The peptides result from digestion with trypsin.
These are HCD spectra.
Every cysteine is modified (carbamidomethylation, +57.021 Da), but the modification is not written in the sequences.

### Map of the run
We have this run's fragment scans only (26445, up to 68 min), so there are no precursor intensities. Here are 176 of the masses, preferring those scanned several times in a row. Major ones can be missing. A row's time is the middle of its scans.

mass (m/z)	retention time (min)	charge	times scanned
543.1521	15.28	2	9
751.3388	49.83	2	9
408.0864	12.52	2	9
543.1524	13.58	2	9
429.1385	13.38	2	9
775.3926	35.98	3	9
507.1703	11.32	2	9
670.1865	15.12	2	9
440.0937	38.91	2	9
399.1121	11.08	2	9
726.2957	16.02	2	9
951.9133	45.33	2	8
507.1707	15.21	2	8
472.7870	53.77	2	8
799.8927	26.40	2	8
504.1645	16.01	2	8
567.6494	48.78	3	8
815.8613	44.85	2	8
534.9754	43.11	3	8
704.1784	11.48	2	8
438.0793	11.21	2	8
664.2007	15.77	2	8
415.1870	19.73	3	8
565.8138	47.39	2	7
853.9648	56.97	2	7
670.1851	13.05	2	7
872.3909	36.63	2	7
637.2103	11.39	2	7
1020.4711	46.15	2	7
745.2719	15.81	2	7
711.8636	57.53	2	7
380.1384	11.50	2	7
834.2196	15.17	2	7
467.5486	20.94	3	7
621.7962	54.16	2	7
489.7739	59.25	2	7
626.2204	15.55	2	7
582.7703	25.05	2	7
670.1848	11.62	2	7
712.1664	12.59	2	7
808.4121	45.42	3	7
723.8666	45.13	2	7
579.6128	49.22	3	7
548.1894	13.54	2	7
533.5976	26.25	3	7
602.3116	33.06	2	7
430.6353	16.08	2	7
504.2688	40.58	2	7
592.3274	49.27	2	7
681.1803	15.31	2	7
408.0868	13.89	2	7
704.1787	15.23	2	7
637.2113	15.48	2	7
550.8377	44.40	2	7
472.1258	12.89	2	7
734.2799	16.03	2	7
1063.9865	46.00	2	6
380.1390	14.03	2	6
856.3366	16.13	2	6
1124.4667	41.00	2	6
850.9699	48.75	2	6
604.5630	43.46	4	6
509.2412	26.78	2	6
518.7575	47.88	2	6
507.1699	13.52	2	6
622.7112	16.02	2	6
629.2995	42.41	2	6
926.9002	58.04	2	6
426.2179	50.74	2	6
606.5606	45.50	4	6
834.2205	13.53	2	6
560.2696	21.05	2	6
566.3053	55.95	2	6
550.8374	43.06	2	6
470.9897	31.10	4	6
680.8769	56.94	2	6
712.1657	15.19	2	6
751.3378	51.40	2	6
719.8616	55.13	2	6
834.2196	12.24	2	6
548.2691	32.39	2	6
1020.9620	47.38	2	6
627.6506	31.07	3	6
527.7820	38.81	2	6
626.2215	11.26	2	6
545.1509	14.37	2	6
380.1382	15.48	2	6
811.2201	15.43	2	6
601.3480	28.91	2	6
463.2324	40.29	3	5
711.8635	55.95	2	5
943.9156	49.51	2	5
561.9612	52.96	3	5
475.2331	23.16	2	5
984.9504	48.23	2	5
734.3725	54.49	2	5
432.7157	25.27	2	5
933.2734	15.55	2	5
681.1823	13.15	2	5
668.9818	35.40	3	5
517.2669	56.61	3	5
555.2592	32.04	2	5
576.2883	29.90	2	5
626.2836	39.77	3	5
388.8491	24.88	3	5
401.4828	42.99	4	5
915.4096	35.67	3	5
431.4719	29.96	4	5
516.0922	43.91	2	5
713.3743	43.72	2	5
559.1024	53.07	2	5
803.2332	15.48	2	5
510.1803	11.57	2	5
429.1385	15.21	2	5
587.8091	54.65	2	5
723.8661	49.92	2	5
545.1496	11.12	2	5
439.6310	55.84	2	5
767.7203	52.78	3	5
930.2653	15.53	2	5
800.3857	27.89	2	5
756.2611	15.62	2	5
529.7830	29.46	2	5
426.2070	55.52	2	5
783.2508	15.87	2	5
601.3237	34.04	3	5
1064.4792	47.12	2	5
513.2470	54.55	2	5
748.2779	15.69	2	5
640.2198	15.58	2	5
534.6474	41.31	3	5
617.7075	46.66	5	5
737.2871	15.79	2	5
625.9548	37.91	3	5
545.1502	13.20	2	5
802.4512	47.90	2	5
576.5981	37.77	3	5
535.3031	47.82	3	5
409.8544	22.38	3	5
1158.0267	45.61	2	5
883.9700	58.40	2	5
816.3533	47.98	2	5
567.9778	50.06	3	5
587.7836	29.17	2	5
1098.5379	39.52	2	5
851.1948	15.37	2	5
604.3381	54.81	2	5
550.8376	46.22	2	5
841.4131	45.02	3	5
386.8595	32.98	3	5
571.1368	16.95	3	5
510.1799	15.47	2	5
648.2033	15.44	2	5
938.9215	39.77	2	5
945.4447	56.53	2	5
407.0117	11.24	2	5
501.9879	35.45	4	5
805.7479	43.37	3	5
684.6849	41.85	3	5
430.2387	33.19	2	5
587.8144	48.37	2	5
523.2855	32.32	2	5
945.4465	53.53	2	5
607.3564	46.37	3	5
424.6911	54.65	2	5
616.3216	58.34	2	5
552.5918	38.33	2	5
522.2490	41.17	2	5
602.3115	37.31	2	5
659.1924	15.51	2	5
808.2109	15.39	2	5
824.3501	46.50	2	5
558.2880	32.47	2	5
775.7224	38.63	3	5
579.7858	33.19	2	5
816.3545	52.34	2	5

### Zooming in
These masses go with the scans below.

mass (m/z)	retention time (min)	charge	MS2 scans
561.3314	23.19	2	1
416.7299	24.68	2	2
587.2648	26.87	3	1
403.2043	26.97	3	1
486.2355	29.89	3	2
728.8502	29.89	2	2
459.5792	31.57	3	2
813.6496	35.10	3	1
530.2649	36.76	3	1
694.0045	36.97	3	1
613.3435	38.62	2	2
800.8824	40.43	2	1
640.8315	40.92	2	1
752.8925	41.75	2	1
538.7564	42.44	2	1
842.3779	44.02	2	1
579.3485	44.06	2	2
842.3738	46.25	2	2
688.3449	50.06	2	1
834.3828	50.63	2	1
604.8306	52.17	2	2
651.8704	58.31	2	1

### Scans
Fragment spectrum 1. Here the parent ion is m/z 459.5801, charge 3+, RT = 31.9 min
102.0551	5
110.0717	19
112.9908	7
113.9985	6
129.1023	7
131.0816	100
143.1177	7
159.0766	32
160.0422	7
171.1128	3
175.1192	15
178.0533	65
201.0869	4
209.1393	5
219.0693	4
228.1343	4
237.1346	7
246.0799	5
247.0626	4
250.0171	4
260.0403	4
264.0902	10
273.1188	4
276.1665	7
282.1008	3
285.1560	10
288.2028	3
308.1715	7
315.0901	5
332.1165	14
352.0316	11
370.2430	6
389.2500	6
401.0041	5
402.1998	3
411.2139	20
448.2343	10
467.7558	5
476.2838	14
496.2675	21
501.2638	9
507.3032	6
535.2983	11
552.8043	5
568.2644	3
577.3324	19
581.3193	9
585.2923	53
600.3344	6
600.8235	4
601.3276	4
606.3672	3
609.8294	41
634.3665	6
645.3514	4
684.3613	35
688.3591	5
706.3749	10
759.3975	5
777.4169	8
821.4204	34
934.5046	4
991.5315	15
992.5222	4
Fragment ions:
ion	m/z
y1+ +R	175.1192
y2+ +I	288.2028
y3+ +C	448.2343
y4+ +H	585.2923
y5+ +V	684.3613
y6+ +H	821.4204
y6++	411.2139
y7+ +L	934.5046
y7++	467.7558
y8+ +G	991.5315
y8++	496.2675
y9++ +I	552.8043
y10++ +G	581.3193
y11++ +G	609.8294
y12++ +A	645.3514
b2+ +SA	159.0766
b4+ +GG	273.1188
y4-NH3+	568.2644
a2+	131.0816
int. GI-CO	143.1177
int. GI	171.1128
int. HV-CO	209.1393
int. GGI	228.1343
int. HV	237.1346
int. GGIG	285.1560
int. GLH	308.1715
immonium H	110.0717
Leading candidate: SAGGIGLHVHCIR (very strong)

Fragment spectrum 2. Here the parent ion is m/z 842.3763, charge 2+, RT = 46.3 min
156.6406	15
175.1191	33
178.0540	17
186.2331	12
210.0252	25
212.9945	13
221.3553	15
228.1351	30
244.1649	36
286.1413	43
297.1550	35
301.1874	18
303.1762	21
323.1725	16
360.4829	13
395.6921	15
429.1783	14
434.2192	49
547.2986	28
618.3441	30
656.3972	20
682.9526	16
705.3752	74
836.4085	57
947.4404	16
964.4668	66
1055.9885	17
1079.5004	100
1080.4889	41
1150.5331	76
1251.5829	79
Fragment ions:
ion	m/z
y1+ +R	175.1191
y2+ +Q	303.1762
y3+ +M	434.2192
y4+ +L	547.2986
y5+ +A	618.3441
y6+ +S	705.3752
y7+ +M	836.4085
y8+ +Q	964.4668
y9+ +D	1079.5004
y10+ +A	1150.5331
y11+ +T	1251.5829
b3+ +LDG	286.1413
y8-NH3+	947.4404
Leading candidate: LDGM(+15.99)TADQMSALMQR (very strong)

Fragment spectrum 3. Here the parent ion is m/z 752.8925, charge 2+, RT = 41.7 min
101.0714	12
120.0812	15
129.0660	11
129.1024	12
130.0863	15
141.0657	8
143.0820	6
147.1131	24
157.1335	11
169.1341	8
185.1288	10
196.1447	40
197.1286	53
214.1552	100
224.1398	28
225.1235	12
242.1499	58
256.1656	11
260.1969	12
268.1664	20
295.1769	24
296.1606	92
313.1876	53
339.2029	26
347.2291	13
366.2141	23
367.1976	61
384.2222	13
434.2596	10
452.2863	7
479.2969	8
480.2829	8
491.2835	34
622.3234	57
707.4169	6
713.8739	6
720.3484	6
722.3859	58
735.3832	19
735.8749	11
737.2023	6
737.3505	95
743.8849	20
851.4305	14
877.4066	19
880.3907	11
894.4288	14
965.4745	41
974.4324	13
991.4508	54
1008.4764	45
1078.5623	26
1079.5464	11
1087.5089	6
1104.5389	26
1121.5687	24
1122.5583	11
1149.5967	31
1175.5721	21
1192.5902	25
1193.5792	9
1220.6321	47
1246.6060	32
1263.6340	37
Fragment ions: nothing assigned
Leading candidate: no reliable match

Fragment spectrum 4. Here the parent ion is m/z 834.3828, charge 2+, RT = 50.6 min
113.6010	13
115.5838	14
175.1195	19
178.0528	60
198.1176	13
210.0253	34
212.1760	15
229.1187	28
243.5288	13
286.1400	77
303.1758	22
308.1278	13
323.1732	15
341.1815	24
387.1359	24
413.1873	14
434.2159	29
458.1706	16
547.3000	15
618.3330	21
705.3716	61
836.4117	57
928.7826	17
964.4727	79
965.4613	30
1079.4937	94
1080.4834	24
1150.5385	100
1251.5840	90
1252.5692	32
Against scan 2, this peptide measures about 15.99 Da lighter. Shared peaks include that scan's y4+, y5+, y6+, y7+, y8+, y9+, y10+ and y11+.
Fragment ions:
ion	m/z
y1+ +R	175.1195
y2+ +Q	303.1758
y3+ +M	434.2159
y4+ +L	547.3000
y5+ +A	618.3330
y6+ +S	705.3716
y7+ +M	836.4117
y8+ +Q	964.4727
y9+ +D	1079.4937
y10+ +A	1150.5385
y11+ +T	1251.5840
b2+ +LD	229.1187
b3+ +G	286.1400
Leading candidate: LDGMTADQMSALMQR (very strong)

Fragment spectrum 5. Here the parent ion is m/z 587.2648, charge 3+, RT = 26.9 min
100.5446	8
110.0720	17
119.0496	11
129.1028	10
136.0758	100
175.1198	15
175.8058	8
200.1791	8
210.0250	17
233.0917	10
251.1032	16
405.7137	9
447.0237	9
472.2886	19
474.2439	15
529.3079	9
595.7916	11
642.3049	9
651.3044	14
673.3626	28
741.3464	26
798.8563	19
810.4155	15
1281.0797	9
Fragment ions:
ion	m/z
y1+ +R	175.1198
y5+	529.3079
y7+ +SG	673.3626
y8+ +H	810.4155
y8++	405.7137
y9++ +H	474.2439
y11++ +QD	595.7916
y13++ +YQ	741.3464
y14++ +D	798.8563
y12-NH3++	651.3044
a2+	251.1032
immonium H	110.0720
immonium Y	136.0758
Leading candidate: YDYQQDHHSGPASVR (very strong)

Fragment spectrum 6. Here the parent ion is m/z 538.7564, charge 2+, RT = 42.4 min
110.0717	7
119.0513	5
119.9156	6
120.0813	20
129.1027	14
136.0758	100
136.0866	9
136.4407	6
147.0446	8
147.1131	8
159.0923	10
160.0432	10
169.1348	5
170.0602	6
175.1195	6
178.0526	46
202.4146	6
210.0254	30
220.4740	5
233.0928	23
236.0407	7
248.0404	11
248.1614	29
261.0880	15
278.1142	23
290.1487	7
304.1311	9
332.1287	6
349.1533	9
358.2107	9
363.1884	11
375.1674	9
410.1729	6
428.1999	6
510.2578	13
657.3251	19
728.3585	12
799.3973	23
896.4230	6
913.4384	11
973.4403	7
Fragment ions:
ion	m/z
y1+ +K	147.1131
y2+ +T	248.1614
y3+ +D	363.1884
y4+ +F	510.2578
y5+ +F	657.3251
y6+ +A	728.3585
y7+ +A	799.3973
y8+ +N	913.4384
b2+ +YN	278.1142
b3+ +A	349.1533
y1-H2O+	129.1027
y8-NH3+	896.4230
b2-NH3+	261.0880
b3-NH3+	332.1287
int. AAF	290.1487
int. FFD	410.1729
immonium F	120.0813
immonium Y	136.0758
Leading candidate: YNAAFFDTK (very strong)

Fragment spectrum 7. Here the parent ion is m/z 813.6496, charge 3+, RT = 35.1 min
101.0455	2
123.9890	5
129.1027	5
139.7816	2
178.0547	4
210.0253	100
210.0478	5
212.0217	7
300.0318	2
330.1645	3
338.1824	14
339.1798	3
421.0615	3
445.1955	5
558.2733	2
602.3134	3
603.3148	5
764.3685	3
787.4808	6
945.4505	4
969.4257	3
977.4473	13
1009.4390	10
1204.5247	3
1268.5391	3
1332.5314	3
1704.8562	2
Fragment ions: nothing assigned
Leading candidate: not identified

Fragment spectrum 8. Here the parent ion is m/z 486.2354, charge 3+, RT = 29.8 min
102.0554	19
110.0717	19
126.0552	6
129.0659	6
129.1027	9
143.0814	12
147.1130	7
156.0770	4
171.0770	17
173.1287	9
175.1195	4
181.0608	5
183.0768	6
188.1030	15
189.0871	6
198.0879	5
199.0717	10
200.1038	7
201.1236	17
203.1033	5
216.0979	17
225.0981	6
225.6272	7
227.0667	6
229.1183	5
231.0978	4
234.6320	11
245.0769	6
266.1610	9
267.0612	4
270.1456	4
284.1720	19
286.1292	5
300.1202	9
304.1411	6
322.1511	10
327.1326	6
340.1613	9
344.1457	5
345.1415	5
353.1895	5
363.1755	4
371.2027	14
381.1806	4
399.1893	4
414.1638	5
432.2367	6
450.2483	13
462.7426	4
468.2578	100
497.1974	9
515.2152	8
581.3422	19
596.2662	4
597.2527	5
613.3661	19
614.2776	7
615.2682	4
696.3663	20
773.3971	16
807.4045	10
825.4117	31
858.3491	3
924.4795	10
Fragment ions:
ion	m/z
y1+ +K	147.1130
y2+ +H	284.1720
y3+ +S	371.2027
y4+ +P	468.2578
y4++	234.6320
y5+ +I	581.3422
y6+ +D	696.3663
y7+ +E	825.4117
y8+ +V	924.4795
y8++	462.7426
b2+ +NT	216.0979
b3+ +E	345.1415
y1-H2O+	129.1027
y2-H2O+	266.1610
y3-H2O+	353.1895
y4-H2O+	450.2483
y4-H2O++	225.6272
y7-H2O+	807.4045
b2-H2O+	198.0879
b2-NH3+	199.0717
b3-H2O+	327.1326
b4-H2O+	414.1638
b5-H2O+	515.2152
b6-H2O+	614.2776
b6-NH3+	615.2682
b8-H2O+	858.3491
a2+	188.1030
int. ST-H2O	171.0770
int. TV-CO	173.1287
int. ST	189.0871
int. TV	201.1236
int. TE-CO	203.1033
int. SH	225.0981
int. ED-H2O	227.0667
int. VE	229.1183
int. TE	231.0978
int. ED	245.0769
int. PSH-H2O	304.1411
int. PSH	322.1511
int. VED	344.1457
immonium E	102.0554
immonium H	110.0717
Leading candidate: NTESTVEDIPSHK (very strong)

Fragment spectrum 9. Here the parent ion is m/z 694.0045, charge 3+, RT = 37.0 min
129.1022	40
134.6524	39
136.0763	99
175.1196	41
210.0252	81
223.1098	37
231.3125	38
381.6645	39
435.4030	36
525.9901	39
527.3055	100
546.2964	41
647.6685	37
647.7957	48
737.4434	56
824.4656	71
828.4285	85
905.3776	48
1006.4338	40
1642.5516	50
Fragment ions:
ion	m/z
y1+ +R	175.1196
y4+ +EIE	546.2964
y7+ +DED	905.3776
y8+ +T	1006.4338
b4+	527.3055
b6+ +PI	737.4434
b7+ +S	824.4656
immonium Y	136.0763
Leading candidate: RR(+0.98)NVPISYSTDEDEIER (strong); R(+0.98)RNVPISYSTDEDEIER (very weak)

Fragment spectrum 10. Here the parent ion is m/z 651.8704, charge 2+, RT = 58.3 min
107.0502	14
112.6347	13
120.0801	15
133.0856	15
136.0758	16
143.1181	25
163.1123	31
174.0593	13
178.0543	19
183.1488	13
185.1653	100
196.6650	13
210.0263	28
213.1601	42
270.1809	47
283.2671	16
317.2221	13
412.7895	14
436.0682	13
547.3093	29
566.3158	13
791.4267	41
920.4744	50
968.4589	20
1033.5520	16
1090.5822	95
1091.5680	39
Fragment ions:
ion	m/z
y3+ +AVK	317.2221
y5+ +TE	547.3093
y7+ +MI	791.4267
y8+ +E	920.4744
y9+ +L	1033.5520
y10+ +G	1090.5822
b2+ +VL	213.1601
b3+ +G	270.1809
a2+	185.1653
Leading candidate: VLGLEMITEAVK (very strong)

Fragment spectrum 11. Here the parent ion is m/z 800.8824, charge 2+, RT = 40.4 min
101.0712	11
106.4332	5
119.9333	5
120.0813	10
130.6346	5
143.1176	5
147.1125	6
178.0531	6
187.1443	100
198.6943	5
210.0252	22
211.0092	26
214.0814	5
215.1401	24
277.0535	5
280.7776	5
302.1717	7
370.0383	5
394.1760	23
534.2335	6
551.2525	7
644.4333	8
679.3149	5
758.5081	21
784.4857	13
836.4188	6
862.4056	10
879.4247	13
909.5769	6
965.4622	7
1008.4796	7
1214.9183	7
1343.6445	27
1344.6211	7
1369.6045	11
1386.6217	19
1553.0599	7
Fragment ions:
ion	m/z
y1+ +K	147.1125
y3+ +SC	394.1760
y4+ +R(+0.98)	551.2525
y5+ +Q	679.3149
y7+ +SL	879.4247
y8+ +E	1008.4796
y12+	1386.6217
b2+ +TI	215.1401
b3+ +S	302.1717
y4-NH3+	534.2335
y7-NH3+	862.4056
y12-NH3+	1369.6045
a2+	187.1443
immonium Q	101.0712
immonium F	120.0813
Leading candidate: TISGSFESLQR(+0.98)SCK (strong)

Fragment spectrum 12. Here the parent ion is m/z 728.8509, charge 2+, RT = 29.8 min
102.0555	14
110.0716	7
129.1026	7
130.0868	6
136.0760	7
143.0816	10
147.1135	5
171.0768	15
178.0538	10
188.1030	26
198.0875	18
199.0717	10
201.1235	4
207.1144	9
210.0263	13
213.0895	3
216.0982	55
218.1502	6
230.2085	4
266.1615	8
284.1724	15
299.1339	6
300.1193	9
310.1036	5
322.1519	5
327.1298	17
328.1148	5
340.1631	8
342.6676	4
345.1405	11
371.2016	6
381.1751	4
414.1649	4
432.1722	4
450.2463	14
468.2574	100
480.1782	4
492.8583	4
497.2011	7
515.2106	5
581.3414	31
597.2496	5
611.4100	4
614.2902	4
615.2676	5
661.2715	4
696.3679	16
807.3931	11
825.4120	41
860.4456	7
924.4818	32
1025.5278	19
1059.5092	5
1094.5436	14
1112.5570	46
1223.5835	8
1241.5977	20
The same neutral mass as scan 8, at another charge and at about the same time. Shared peaks include that scan's y1+, y2+, y3+, y4+, y5+, y6+, y7+ and y8+.
Fragment ions:
ion	m/z
y1+ +K	147.1135
y2+ +H	284.1724
y3+ +S	371.2016
y4+ +P	468.2574
y5+ +I	581.3414
y6+ +D	696.3679
y7+ +E	825.4120
y8+ +V	924.4818
y9+ +T	1025.5278
y10+ +S	1112.5570
y11+ +E	1241.5977
b2+ +NT	216.0982
b3+ +E	345.1405
b4+ +S	432.1722
y1-H2O+	129.1026
y1-NH3+	130.0868
y2-H2O+	266.1615
y4-H2O+	450.2463
y7-H2O+	807.3931
y10-H2O+	1094.5436
y11-H2O+	1223.5835
b2-H2O+	198.0875
b2-NH3+	199.0717
b3-H2O+	327.1298
b3-NH3+	328.1148
b4-H2O+	414.1649
b5-H2O+	515.2106
b6-NH3+	615.2676
a2+	188.1030
int. TV	201.1235
int. PSH	322.1519
immonium E	102.0555
immonium H	110.0716
Leading candidate: NTESTVEDIPSHK (very strong)

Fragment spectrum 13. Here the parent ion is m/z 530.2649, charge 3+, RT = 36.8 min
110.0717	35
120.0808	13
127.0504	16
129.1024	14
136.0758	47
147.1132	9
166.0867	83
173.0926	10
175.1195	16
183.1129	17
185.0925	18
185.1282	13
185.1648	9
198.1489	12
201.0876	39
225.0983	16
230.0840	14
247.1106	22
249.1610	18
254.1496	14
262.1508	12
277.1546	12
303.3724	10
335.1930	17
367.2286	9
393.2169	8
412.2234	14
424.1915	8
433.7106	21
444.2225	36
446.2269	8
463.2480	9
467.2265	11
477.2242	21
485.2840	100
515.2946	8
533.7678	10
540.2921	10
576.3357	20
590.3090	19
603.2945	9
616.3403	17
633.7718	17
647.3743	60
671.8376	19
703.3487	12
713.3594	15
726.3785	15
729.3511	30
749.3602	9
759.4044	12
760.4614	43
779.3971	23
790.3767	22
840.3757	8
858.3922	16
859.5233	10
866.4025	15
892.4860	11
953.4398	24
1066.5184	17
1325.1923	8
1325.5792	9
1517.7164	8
Fragment ions:
ion	m/z
y1+ +R	175.1195
y4+ +PNV	485.2840
y6+ +ED	729.3511
y7+ +H	866.4025
y7++	433.7106
y8+ +S	953.4398
y8++	477.2242
y9+ +L	1066.5184
y9++	533.7678
y10++ +L	590.3090
y11++ +Y	671.8376
b2+ +VM(+15.99)	247.1106
b2-CH4SO+	183.1129
int. M(+15.99)YL	424.1915
int. LSHE	467.2265
immonium H	110.0717
immonium Y	136.0758
Leading candidate: VM(+15.99)YLLSHEDPNVR (very strong)

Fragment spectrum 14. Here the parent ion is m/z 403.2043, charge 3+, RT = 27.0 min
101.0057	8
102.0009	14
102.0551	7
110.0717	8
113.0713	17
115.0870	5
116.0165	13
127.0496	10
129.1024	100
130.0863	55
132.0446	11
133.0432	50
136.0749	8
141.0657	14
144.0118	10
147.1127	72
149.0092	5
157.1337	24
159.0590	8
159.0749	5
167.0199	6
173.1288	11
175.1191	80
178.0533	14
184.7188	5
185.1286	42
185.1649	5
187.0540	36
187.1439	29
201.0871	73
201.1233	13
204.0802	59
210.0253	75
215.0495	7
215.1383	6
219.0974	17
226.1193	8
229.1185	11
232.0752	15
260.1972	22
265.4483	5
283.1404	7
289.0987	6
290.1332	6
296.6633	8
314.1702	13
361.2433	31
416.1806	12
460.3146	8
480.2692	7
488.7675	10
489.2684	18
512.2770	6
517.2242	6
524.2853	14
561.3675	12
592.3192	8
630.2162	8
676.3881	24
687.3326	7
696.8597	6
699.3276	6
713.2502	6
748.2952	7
Fragment ions:
ion	m/z
y1+ +K	147.1127
y2+ +I	260.1972
y3+ +T	361.2433
y4+ +V	460.3146
y5+ +T	561.3675
y6+ +D	676.3881
y9++ +GDK	488.7675
y10++ +A	524.2853
b2+ +CA	232.0752
b3+ +G	289.0987
b7+	748.2952
y1-H2O+	129.1024
y1-NH3+	130.0863
b6-NH3+	630.2162
a1+	133.0432
a2+	204.0802
int. GDKD	416.1806
Leading candidate: CAGDKDTVTIK (very strong)

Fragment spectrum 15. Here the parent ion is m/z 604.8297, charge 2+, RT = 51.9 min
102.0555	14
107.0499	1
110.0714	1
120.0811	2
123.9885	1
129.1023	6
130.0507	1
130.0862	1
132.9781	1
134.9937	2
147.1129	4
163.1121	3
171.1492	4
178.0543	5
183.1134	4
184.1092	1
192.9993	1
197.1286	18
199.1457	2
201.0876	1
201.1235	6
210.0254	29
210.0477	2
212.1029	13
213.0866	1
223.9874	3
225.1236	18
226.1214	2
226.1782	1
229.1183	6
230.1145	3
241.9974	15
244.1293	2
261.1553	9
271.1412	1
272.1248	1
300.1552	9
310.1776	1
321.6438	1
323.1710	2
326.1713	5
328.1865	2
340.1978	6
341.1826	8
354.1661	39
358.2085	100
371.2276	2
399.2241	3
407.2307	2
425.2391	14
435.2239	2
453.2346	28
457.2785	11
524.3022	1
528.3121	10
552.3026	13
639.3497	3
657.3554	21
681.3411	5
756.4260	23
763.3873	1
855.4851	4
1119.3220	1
Fragment ions:
ion	m/z
y1+ +K	147.1129
y2+ +N	261.1553
y3+ +P	358.2085
y4+ +V	457.2785
y5+ +A	528.3121
y6+ +E	657.3554
y7+ +V	756.4260
y8+ +V	855.4851
b2+ +(-17.03)-QI	225.1236
b3+ +E	354.1661
b4+ +V	453.2346
b5+ +V	552.3026
b6+ +E	681.3411
y1-H2O+	129.1023
y1-NH3+	130.0862
y2-NH3+	244.1293
y3-H2O+	340.1978
y3-NH3+	341.1826
y6-H2O+	639.3497
b4-H2O+	435.2239
a2+	197.1286
a3+	326.1713
a4+	425.2391
int. VV-CO	171.1492
int. PN-CO	184.1092
int. VV	199.1457
int. EA	201.0876
int. EV-CO	201.1235
int. PN	212.1029
int. EV	229.1183
int. VEA	300.1552
int. EVV-H2O	310.1776
int. EVV	328.1865
int. VVEA	399.2241
immonium E	102.0555
Leading candidate: (-17.03)-QIEVVEAVPNK (very strong)

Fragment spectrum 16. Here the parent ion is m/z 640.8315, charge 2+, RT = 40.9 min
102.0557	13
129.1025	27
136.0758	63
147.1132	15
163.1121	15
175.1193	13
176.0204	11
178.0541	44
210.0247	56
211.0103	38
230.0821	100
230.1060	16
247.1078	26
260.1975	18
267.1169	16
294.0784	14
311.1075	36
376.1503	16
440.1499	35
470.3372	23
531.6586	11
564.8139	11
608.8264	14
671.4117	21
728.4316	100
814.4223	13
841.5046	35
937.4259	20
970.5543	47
Fragment ions:
ion	m/z
y1+ +K	147.1132
y2+ +L	260.1975
y4+ +PI	470.3372
y7+ +GGS	671.4117
y8+ +G	728.4316
y10+ +EI	970.5543
b2+ +YM(+15.99)	311.1075
b3+ +E	440.1499
y1-H2O+	129.1025
b2-CH4SO+	247.1078
b3-CH4SO+	376.1503
immonium E	102.0557
immonium Y	136.0758
Leading candidate: YM(+15.99)EIGGGSPILK (very strong)

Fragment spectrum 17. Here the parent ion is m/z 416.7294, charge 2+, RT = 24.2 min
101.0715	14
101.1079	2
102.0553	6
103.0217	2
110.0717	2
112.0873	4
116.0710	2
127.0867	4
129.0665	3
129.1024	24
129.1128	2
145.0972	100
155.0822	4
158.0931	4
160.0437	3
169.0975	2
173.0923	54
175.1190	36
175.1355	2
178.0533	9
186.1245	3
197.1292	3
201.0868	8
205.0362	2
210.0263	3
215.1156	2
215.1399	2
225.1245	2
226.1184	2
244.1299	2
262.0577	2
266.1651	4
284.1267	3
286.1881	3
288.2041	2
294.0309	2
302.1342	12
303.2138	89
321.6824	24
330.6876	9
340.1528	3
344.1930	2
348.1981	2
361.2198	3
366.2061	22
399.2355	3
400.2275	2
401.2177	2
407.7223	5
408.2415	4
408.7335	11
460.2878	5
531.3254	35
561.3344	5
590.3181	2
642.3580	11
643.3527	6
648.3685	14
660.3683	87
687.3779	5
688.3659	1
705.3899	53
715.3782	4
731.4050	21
Fragment ions:
ion	m/z
y2+ +RK	303.2138
y4+ +DL	531.3254
y4++	266.1651
y5+ +E	660.3683
y5++	330.6876
y6+ +A	731.4050
y6++	366.2061
b2+ +TA	173.0923
b3+ +E	302.1342
y1-H2O+	129.1024
y2-NH3+	286.1881
y5-H2O+	642.3580
y5-H2O++	321.6824
b2-H2O+	155.0822
b3-H2O+	284.1267
a2+	145.0972
precursor-H2O++	407.7223
int. AE	201.0868
immonium K	101.1079
immonium E	102.0553
immonium R-NH3	112.0873
immonium R	129.1128
Leading candidate: TAEDLRK (very weak); TAEDIRK (very weak); TAELDRK (very weak)

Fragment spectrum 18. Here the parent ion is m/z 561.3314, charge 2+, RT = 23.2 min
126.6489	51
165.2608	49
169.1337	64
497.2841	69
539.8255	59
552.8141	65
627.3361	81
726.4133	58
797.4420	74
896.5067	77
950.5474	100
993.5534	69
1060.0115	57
Fragment ions:
ion	m/z
y5+	627.3361
y6+ +V	726.4133
y7+ +A	797.4420
y8+ +V	896.5067
y9+ +P	993.5534
y9++	497.2841
precursor-NH3++	552.8141
Leading candidate: KPVAVHSR(+0.98)AR (moderate); KPVAVHSRAR(+0.98) (very weak)

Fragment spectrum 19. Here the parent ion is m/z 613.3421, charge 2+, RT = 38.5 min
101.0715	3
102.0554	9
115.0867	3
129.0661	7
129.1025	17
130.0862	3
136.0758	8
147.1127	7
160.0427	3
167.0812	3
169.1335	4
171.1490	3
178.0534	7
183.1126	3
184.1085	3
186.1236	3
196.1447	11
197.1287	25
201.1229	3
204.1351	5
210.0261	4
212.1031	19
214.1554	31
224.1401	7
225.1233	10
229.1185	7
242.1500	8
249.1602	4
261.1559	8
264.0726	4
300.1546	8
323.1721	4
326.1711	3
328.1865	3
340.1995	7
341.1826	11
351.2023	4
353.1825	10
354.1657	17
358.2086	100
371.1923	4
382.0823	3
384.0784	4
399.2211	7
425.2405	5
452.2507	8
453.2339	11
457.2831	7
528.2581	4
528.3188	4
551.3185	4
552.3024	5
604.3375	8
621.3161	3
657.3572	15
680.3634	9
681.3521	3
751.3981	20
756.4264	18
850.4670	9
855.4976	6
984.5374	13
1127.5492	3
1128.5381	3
Compared with scan 15, this peptide measures about 17.02 Da heavier. The peaks in common include that scan's y1+, y2+, y3+, y5+, y6+, y7+ and y8+. Shifted by that mass: that scan's b2+ to 242.1500, b3+ to 371.1923.
Fragment ions:
ion	m/z
y1+ +K	147.1127
y2+ +N	261.1559
y3+ +P	358.2086
y5+ +AV	528.3188
y6+ +E	657.3572
y7+ +V	756.4264
y8+ +V	855.4976
y9+ +E	984.5374
b2+ +QI	242.1500
b3+ +E	371.1923
y1-H2O+	129.1025
y1-NH3+	130.0862
y3-H2O+	340.1995
y3-NH3+	341.1826
b2-H2O+	224.1401
b2-NH3+	225.1233
b3-H2O+	353.1825
b3-NH3+	354.1657
b4-H2O+	452.2507
b4-NH3+	453.2339
b5-H2O+	551.3185
b5-NH3+	552.3024
b6-H2O+	680.3634
b6-NH3+	681.3521
b7-H2O+	751.3981
b8-H2O+	850.4670
a1+	101.0715
a2+	214.1554
precursor-H2O++	604.3375
int. VP-CO	169.1335
int. PN-CO	184.1085
int. VP	197.1287
int. EV-CO	201.1229
int. PN	212.1031
int. EV	229.1185
int. VEA	300.1546
int. EVV	328.1865
int. VVEA	399.2211
immonium E	102.0554
Leading candidate: QIEVVEAVPNK (very strong)

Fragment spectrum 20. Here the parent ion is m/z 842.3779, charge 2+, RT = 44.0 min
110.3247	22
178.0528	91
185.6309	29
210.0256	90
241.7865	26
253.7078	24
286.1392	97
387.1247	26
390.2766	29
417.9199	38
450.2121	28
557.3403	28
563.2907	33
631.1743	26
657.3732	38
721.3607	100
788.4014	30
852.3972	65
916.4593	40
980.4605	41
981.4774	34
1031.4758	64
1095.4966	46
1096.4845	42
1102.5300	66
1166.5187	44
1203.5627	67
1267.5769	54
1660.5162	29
Compared with scan 4, the neutral mass is about 15.99 Da heavier. The peaks in common include scan 4's b3+. Moved by the same mass: scan 4's y3+ to 450.2121, y4+ to 563.2907, y6+ to 721.3607, y7+ to 852.3972, y8+ to 980.4605.
Fragment ions:
ion	m/z
y3+ +M(+15.99)QR	450.2121
y4+ +L	563.2907
y6+ +SA	721.3607
y7+ +M	852.3972
y8+ +Q	980.4605
y9+ +D	1095.4966
y10+ +A	1166.5187
y11+ +T	1267.5769
b3+ +LDG	286.1392
y7-CH4SO+	788.4014
y8-CH4SO+	916.4593
y10-CH4SO+	1102.5300
Leading candidate: LDGMTADQMSALM(+15.99)QR (very strong)

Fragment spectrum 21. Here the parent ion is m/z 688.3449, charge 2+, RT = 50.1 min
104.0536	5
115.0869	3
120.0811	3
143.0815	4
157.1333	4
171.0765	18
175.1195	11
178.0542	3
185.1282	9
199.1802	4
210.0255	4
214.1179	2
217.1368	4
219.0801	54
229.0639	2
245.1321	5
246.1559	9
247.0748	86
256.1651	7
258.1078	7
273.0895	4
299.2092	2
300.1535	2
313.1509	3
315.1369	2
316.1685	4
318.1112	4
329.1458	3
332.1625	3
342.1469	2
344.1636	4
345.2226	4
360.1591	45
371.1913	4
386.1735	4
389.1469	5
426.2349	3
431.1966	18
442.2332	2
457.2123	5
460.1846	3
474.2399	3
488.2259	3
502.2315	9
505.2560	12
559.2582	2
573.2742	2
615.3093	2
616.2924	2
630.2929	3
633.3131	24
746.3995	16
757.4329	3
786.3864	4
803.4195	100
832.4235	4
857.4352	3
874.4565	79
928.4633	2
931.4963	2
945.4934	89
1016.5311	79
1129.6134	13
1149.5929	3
Fragment ions:
ion	m/z
y1+ +R	175.1195
y2+ +A	246.1559
y3+ +V	345.2226
y4+ +C	505.2560
y5+ +Q	633.3131
y6+ +L	746.3995
y7+ +G	803.4195
y8+ +A	874.4565
y9+ +A	945.4934
y10+ +A	1016.5311
y11+ +L	1129.6134
b2+ +DM	247.0748
b3+ +L	360.1591
b4+ +A	431.1966
b5+ +A	502.2315
b6+ +A	573.2742
b7+ +G	630.2929
y4-NH3+	488.2259
y5-NH3+	616.2924
y7-NH3+	786.3864
y8-NH3+	857.4352
y9-NH3+	928.4633
b2-H2O+	229.0639
b3-H2O+	342.1469
a2+	219.0801
a3+	332.1625
a5+	474.2399
int. AA-CO	115.0869
int. AA	143.0815
int. LA-CO	157.1333
int. LA	185.1282
int. AAA	214.1179
int. ML-CO	217.1368
int. ML	245.1321
int. LAA	256.1651
int. MLA	316.1685
immonium M	104.0536
Leading candidate: DMLAAAGLQCVAR (very strong)

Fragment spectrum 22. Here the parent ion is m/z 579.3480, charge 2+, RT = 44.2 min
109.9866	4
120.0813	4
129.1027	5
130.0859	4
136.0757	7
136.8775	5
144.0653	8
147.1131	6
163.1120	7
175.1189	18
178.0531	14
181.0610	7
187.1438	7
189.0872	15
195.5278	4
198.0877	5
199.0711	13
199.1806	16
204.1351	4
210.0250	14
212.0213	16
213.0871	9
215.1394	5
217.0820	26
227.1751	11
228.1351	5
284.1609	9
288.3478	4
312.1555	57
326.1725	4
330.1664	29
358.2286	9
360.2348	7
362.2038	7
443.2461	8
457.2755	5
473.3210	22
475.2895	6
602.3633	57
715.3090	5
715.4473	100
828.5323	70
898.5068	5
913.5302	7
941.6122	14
Fragment ions:
ion	m/z
y1+ +R	175.1189
y5+	602.3633
y6+ +I	715.4473
y6++	358.2286
y7+ +I	828.5323
y8+ +L	941.6122
b2+ +SE	217.0820
b3+ +L	330.1664
b4+ +I	443.2461
b2-H2O+	199.0711
b3-H2O+	312.1555
a2+	189.0872
int. LI-CO	199.1806
int. LI	227.1751
Leading candidate: SELIIKDALR (very strong)

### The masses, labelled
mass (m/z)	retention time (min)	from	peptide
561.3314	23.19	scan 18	KPVAVHSR(+0.98)AR (site uncertain)
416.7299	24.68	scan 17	TAEDLRK (only a guess)
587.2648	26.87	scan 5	YDYQQDHHSGPASVR
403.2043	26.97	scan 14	CAGDKDTVTIK
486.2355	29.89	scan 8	NTESTVEDIPSHK
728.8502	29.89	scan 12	NTESTVEDIPSHK
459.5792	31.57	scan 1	SAGGIGLHVHCIR
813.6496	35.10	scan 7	unknown
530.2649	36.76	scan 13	VM(+15.99)YLLSHEDPNVR
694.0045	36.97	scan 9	RR(+0.98)NVPISYSTDEDEIER (site uncertain)
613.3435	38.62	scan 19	QIEVVEAVPNK
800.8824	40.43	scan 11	TISGSFESLQR(+0.98)SCK
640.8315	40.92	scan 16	YM(+15.99)EIGGGSPILK
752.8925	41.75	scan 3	unknown
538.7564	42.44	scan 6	YNAAFFDTK
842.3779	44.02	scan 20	LDGMTADQMSALM(+15.99)QR
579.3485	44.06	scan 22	SELIIKDALR
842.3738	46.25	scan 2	LDGM(+15.99)TADQMSALMQR
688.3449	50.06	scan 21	DMLAAAGLQCVAR
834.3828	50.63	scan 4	LDGMTADQMSALMQR
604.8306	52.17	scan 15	(-17.03)-QIEVVEAVPNK
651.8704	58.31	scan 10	VLGLEMITEAVK